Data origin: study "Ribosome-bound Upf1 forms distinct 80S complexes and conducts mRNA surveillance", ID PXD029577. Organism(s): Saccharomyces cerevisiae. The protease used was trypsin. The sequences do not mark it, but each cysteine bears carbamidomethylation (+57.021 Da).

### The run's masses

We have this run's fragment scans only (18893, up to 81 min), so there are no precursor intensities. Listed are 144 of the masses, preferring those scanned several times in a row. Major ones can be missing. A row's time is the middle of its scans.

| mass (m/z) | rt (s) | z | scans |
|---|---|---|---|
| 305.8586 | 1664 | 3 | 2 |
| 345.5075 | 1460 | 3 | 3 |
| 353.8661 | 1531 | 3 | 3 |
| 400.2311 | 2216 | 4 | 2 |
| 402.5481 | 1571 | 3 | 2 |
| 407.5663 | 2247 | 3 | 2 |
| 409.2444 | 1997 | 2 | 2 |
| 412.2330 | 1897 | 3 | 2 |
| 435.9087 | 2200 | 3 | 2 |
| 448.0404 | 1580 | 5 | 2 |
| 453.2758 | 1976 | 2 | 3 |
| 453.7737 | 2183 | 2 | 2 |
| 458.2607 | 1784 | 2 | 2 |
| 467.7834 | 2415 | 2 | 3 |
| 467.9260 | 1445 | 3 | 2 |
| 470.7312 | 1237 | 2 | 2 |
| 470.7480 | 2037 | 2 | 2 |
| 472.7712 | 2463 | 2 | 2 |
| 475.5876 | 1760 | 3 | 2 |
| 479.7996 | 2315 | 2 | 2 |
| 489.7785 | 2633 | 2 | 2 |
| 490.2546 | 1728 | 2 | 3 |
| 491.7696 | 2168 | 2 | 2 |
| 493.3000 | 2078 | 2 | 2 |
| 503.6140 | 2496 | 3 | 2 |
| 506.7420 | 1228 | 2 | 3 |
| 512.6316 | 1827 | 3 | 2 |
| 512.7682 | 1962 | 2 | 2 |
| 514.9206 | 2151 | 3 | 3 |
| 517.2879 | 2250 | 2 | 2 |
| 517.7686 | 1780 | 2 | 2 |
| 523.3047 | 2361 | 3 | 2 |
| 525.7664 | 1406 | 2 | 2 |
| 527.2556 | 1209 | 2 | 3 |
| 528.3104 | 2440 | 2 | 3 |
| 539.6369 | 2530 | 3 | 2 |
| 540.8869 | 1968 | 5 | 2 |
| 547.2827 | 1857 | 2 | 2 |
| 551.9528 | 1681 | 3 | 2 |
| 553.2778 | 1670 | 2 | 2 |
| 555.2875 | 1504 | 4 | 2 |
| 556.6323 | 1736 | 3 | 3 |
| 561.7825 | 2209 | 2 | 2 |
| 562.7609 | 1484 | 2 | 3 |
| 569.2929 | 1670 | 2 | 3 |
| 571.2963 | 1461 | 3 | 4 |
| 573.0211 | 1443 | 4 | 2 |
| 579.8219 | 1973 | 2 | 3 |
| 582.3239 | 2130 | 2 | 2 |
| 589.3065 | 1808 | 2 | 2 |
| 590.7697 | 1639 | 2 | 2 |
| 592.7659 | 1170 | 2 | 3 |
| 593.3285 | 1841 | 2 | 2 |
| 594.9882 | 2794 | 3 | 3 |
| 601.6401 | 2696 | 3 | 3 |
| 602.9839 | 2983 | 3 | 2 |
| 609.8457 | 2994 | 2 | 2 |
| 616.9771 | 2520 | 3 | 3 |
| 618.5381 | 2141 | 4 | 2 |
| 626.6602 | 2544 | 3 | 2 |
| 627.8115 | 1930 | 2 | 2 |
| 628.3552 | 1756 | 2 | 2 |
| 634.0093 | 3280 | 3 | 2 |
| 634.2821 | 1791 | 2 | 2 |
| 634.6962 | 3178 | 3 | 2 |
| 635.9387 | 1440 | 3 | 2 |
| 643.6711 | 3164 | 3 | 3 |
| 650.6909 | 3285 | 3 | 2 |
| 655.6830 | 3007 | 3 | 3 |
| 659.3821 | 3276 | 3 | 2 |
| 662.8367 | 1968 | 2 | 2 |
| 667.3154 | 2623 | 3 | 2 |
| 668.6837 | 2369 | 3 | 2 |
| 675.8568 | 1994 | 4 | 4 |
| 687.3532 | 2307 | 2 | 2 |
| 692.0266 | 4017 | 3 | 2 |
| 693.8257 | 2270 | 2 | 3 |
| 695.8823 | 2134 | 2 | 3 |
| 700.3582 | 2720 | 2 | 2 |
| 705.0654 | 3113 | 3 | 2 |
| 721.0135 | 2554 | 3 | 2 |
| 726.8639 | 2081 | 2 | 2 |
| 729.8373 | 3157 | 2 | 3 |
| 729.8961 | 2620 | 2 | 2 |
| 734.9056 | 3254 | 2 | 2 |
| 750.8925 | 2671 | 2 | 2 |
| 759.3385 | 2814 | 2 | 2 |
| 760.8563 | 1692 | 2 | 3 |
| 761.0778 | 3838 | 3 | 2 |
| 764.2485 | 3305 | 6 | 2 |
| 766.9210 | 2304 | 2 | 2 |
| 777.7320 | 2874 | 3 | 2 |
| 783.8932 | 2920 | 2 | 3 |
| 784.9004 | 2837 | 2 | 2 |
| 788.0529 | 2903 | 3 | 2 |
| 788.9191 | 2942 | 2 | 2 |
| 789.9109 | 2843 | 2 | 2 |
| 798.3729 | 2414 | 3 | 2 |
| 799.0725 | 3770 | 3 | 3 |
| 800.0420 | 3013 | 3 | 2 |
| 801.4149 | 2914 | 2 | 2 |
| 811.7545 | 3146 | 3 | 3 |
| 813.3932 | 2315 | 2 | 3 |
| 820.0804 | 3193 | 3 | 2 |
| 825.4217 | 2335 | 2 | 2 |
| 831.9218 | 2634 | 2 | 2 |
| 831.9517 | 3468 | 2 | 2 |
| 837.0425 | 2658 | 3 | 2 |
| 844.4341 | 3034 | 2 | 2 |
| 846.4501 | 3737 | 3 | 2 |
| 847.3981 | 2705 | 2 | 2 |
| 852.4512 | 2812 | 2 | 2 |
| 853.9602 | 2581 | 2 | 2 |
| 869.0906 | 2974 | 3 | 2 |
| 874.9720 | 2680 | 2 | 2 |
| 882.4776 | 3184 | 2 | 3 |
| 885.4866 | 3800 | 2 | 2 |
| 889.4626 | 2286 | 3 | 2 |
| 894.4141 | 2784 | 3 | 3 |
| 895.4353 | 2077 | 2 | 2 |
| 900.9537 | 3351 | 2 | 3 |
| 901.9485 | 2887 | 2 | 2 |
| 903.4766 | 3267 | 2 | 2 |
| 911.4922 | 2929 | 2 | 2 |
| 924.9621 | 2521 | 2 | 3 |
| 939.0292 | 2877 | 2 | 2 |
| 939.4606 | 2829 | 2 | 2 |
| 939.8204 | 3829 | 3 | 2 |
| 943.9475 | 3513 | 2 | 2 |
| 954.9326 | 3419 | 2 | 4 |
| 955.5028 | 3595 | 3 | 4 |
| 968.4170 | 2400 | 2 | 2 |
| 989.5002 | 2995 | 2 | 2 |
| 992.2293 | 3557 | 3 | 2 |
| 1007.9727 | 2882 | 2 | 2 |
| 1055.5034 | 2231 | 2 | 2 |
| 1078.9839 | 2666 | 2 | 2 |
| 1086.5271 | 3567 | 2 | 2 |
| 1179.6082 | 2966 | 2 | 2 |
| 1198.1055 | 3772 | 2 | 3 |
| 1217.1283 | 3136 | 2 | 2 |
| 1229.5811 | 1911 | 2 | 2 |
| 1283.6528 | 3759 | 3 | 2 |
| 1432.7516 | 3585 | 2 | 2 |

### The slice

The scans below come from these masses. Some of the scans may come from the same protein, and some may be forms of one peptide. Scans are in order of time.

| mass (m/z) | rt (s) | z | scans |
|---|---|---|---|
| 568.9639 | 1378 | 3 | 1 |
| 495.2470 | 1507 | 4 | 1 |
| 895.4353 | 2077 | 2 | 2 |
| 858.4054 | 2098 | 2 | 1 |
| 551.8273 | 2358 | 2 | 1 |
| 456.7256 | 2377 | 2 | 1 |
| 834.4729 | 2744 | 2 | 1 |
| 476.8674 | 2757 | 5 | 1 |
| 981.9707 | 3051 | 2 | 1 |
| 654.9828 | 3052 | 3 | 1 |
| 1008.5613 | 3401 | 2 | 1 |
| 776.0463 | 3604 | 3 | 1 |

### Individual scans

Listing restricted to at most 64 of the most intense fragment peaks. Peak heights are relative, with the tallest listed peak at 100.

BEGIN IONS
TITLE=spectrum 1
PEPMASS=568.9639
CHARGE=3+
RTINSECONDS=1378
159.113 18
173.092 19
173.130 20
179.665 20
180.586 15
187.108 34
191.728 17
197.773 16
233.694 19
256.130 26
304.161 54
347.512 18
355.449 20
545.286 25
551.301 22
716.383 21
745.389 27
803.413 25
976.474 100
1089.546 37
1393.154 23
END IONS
ID: VSSVTAAIGSSPTKDER
ID confidence: 0.99
Peaks accounted for: a2 159.113, int. TA 173.092, b2 187.108, b3-H2O 256.130, y2 304.161, b6 545.286, y14(2+) 716.383, y6 745.389, y16(2+) 803.413, y9 976.474, y10 1089.546

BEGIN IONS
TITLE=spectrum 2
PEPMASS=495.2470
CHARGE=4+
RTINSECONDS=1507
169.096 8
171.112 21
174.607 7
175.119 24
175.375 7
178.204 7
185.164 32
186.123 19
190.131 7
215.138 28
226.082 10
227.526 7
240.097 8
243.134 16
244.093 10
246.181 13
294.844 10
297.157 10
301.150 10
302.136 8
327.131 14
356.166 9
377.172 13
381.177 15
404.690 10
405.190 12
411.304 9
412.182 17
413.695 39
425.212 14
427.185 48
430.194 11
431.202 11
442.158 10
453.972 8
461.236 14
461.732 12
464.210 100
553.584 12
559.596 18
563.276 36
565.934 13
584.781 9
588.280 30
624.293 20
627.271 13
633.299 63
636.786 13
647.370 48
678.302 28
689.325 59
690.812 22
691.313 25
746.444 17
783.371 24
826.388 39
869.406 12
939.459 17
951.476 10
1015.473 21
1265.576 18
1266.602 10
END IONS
ID: AVIEGKDPNDIHTYSYR
ID confidence: 0.99
Peaks accounted for: b2 171.112, y1 175.119, int. GKD 301.150, int. DPN 327.131, y6-H2O(2+) 404.690, y6-NH3(2+) 405.190, y6(2+) 413.695, y3 425.212, int. EGKD 430.194, int. DPND 442.158, y7-H2O(2+) 461.236, y7-NH3(2+) 461.732, y9(2+) 584.781, y4 588.280, y10-H2O(2+) 624.293, y10(2+) 633.299, y5 689.325, y11(2+) 690.812, y11(2+)+i 691.313, y13(2+) 783.371, y6 826.388, y7 939.459, y10 1265.576

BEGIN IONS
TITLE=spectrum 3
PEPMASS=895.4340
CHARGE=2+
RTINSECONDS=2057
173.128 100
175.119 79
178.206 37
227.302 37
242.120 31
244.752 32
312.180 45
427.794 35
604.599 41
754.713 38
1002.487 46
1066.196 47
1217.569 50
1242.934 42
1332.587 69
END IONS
ID: SLGSIDNTNNEEILDR
ID confidence: 0.90
Peaks accounted for: a2 173.128, y1 175.119, y8 1002.487, y10 1217.569, y11 1332.587

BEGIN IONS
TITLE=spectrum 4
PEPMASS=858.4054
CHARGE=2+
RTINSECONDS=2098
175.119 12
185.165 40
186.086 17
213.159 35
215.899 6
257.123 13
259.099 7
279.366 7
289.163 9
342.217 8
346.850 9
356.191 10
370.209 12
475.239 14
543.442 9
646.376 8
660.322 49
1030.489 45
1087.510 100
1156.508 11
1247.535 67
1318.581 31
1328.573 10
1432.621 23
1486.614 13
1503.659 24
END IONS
ID: VLANACGPCIGQWNR
ID confidence: 0.99
Peaks accounted for: y1 175.119, a2 185.165, int. AN 186.086, b2 213.159, int. ANA 257.123, y2 289.163, int. LANA 370.209, y3 475.239, y5 660.322, y8 1030.489, y9 1087.510, y10 1247.535, y11 1318.581, y12 1432.621, y13 1503.659

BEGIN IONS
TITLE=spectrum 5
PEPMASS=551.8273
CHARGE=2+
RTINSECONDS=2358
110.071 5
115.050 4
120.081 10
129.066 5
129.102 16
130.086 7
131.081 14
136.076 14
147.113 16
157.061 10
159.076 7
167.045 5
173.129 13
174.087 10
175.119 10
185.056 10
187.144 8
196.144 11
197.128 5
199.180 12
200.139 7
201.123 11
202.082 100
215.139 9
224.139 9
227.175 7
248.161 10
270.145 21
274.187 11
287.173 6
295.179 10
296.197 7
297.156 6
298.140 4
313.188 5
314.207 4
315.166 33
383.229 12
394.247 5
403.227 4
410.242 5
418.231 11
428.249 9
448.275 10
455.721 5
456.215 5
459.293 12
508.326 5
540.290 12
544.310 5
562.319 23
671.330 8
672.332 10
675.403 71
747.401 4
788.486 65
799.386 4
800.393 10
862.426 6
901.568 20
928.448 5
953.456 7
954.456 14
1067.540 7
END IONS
ID: SNILLNSLTK
ID confidence: 0.99
Peaks accounted for: y1-H2O 129.102, y1-NH3 130.086, y1 147.113, int. SL-CO 173.129, a2 174.087, b2-NH3 185.056, int. LT-CO 187.144, int. LT-H2O 197.128, int. IL-CO 199.180, int. SL 201.123, b2 202.082, int. LT 215.139, int. IL 227.175, y2 248.161, a3 287.173, b3-H2O 297.156, b3-NH3 298.140, b3 315.166, b4-H2O 410.242, b4 428.249, y4 448.275, y5-H2O 544.310, y5 562.319, y6 675.403, y7 788.486, y8 901.568

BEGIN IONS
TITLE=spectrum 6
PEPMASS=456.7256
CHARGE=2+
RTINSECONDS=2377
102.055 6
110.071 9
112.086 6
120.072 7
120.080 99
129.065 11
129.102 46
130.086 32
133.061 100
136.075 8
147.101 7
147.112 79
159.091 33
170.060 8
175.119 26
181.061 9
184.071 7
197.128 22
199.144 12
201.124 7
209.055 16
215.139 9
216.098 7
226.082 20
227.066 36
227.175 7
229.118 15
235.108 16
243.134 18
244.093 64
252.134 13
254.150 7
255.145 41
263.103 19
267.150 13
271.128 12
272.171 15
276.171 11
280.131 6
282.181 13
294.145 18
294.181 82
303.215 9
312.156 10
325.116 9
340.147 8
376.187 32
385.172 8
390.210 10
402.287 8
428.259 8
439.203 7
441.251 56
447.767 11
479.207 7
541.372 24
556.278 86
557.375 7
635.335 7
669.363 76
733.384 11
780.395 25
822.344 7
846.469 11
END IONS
ID: DQIDFFK
ID confidence: 0.99
Peaks accounted for: immonium F 120.080, y1-H2O 129.102, y1-NH3 130.086, y1 147.112, int. ID-CO 201.124, a2 216.098, b2-H2O 226.082, b2-NH3 227.066, int. ID 229.118, int. DF-CO 235.108, b2 244.093, int. DF 263.103, y2-H2O 276.171, y2 294.181, b3-NH3 340.147, int. IDF 376.187, y6-H2O(2+) 390.210, y3 441.251, y4 556.278, y5 669.363, y6-NH3 780.395

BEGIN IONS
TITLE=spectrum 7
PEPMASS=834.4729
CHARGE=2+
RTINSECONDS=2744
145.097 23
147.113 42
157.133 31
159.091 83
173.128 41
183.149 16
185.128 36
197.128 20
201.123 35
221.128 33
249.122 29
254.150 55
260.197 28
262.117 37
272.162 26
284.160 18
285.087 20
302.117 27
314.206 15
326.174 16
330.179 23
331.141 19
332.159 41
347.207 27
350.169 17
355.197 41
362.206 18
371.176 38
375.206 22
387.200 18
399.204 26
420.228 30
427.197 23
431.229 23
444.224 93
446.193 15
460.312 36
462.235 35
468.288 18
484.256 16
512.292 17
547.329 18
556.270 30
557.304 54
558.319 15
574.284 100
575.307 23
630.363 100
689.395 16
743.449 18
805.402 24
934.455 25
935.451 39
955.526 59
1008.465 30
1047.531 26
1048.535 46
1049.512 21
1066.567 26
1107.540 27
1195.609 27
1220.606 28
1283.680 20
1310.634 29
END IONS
ID: IASITVQPDIPICIK
ID confidence: 0.99
Peaks accounted for: y1 147.113, a2 157.133, b2 185.128, b3-H2O 254.150, y2 260.197, b3 272.162, int. ITV 314.206, int. PIC 371.176, y3 420.228, b5-H2O 468.288, int. IPIC 484.256, y5 630.363, y6 743.449, y8 955.526, y9-NH3 1066.567

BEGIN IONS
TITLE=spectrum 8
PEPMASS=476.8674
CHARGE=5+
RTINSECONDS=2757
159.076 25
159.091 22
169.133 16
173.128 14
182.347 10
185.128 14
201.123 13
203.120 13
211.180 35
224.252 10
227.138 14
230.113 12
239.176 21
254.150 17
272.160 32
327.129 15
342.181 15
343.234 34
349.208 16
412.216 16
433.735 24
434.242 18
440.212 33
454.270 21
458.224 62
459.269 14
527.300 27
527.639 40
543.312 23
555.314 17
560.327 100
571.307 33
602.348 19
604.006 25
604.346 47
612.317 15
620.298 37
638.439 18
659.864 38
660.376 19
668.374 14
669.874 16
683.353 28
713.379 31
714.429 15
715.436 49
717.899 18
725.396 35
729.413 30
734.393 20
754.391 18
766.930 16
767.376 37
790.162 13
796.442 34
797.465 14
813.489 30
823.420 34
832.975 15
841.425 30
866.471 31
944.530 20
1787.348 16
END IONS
ID: TGLADLMVLRPSIFHEKEPVK
ID confidence: 0.90
Peaks accounted for: b2 159.076, b3-H2O 254.150, b3 272.160, y3 343.234, y7(2+) 433.735, b5-H2O 440.212, y4-H2O 454.270, b5 458.224, y13(3+) 527.300, y13(3+)+i 527.639, a6 543.312, y14(3+) 560.327, b6 571.307, y15(3+) 604.006, y12-NH3(2+) 725.396, y6 729.413, y7 866.471

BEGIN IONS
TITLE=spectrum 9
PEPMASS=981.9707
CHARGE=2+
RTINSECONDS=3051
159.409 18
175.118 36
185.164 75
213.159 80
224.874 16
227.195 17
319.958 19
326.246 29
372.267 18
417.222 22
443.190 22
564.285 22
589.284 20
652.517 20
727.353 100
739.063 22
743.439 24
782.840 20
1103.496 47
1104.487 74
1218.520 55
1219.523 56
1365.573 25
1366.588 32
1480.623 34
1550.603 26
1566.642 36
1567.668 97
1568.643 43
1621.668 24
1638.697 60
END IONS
ID: LVLASNFDNFDYFNQR
ID confidence: 0.99
Peaks accounted for: y1 175.118, a2 185.164, b2 213.159, b3 326.246, y3 417.222, y4 564.285, y5 727.353, y8 1103.496, y9 1218.520, y9+i 1219.523, y10 1365.573, y10+i 1366.588, y12 1566.642

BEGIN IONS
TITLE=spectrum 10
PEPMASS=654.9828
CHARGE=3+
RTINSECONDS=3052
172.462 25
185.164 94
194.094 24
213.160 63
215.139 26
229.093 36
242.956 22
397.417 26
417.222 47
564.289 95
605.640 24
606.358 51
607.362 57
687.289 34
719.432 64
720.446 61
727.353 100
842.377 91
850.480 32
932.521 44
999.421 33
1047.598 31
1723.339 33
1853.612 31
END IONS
The same neutral mass as scan 9, at another charge and at about the same time. Shared peaks include that scan's b2, y3, y4 and y5.
ID: LVLASNFDNFDYFNQR
ID confidence: 0.90
Peaks accounted for: a2 185.164, b2 213.160, y3 417.222, y4 564.289, y5 727.353, y6 842.377

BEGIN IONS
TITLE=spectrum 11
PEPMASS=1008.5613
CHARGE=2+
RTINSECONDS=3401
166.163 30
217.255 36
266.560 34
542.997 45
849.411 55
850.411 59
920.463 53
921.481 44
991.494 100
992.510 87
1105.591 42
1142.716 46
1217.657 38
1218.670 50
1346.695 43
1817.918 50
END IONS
ID: IIGSSVLEILAAPNFQTSR
ID confidence: 0.90
Peaks accounted for: y7 849.411, y7+i 850.411, y8 920.463, y9 991.494, y11 1217.657, y11+i 1218.670, y12 1346.695

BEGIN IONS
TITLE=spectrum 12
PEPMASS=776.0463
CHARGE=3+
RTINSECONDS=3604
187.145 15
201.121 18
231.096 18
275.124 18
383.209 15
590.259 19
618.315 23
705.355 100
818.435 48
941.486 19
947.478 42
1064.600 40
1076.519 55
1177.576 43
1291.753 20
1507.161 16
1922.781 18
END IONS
ID: LCQTLGLESFTEELSNELSR
ID confidence: 0.90
Peaks accounted for: int. LS 201.121, int. TE 231.096, y5 618.315, y6 705.355, y7 818.435, y8 947.478, y9 1076.519, y10 1177.576

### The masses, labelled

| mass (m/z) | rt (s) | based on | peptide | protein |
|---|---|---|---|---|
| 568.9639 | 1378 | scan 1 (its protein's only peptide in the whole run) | VSSVTAAIGSSPTKDER | CDC15 (rests on one peptide) |
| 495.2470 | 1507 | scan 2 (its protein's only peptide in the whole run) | AVIEGKDPNDIHTYSYR | CPR4 (rests on one peptide) |
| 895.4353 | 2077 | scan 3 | SLGSIDNTNNEEILDR | RMD9 |
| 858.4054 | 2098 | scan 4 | VLANACGPCIGQWNR | ACO2 |
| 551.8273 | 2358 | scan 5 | SNILLNSLTK | MED1 |
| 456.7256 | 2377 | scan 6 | DQIDFFK | ACO2 |
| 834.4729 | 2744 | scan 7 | IASITVQPDIPICIK | AIM24 |
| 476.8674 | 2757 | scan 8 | TGLADLMVLRPSIFHEKEPVK | GSF2 |
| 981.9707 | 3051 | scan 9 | LVLASNFDNFDYFNQR | MED1 |
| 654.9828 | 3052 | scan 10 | LVLASNFDNFDYFNQR | MED1 |
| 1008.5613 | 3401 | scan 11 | IIGSSVLEILAAPNFQTSR | AIM24 |
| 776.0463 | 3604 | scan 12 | LCQTLGLESFTEELSNELSR | MED1 |

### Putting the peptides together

- Scans 4 and 6: 2 peptides of Homocitrate dehydratase, mitochondrial (ACO2, P39533). These scans cover residues 443-457 and 768-774 of its 789 residues.
- Scans 5, 9, 10 and 12: 3 peptides of Mediator of RNA polymerase II transcription subunit 1 (MED1, Q12321). These scans cover residues 34-53, 79-94 and 101-110 of its 566 residues.
- Scans 7 and 11: 2 peptides of Altered inheritance of mitochondria protein 24, mitochondrial (AIM24, P47127). These scans cover residues 58-72 and 112-130 of its 394 residues.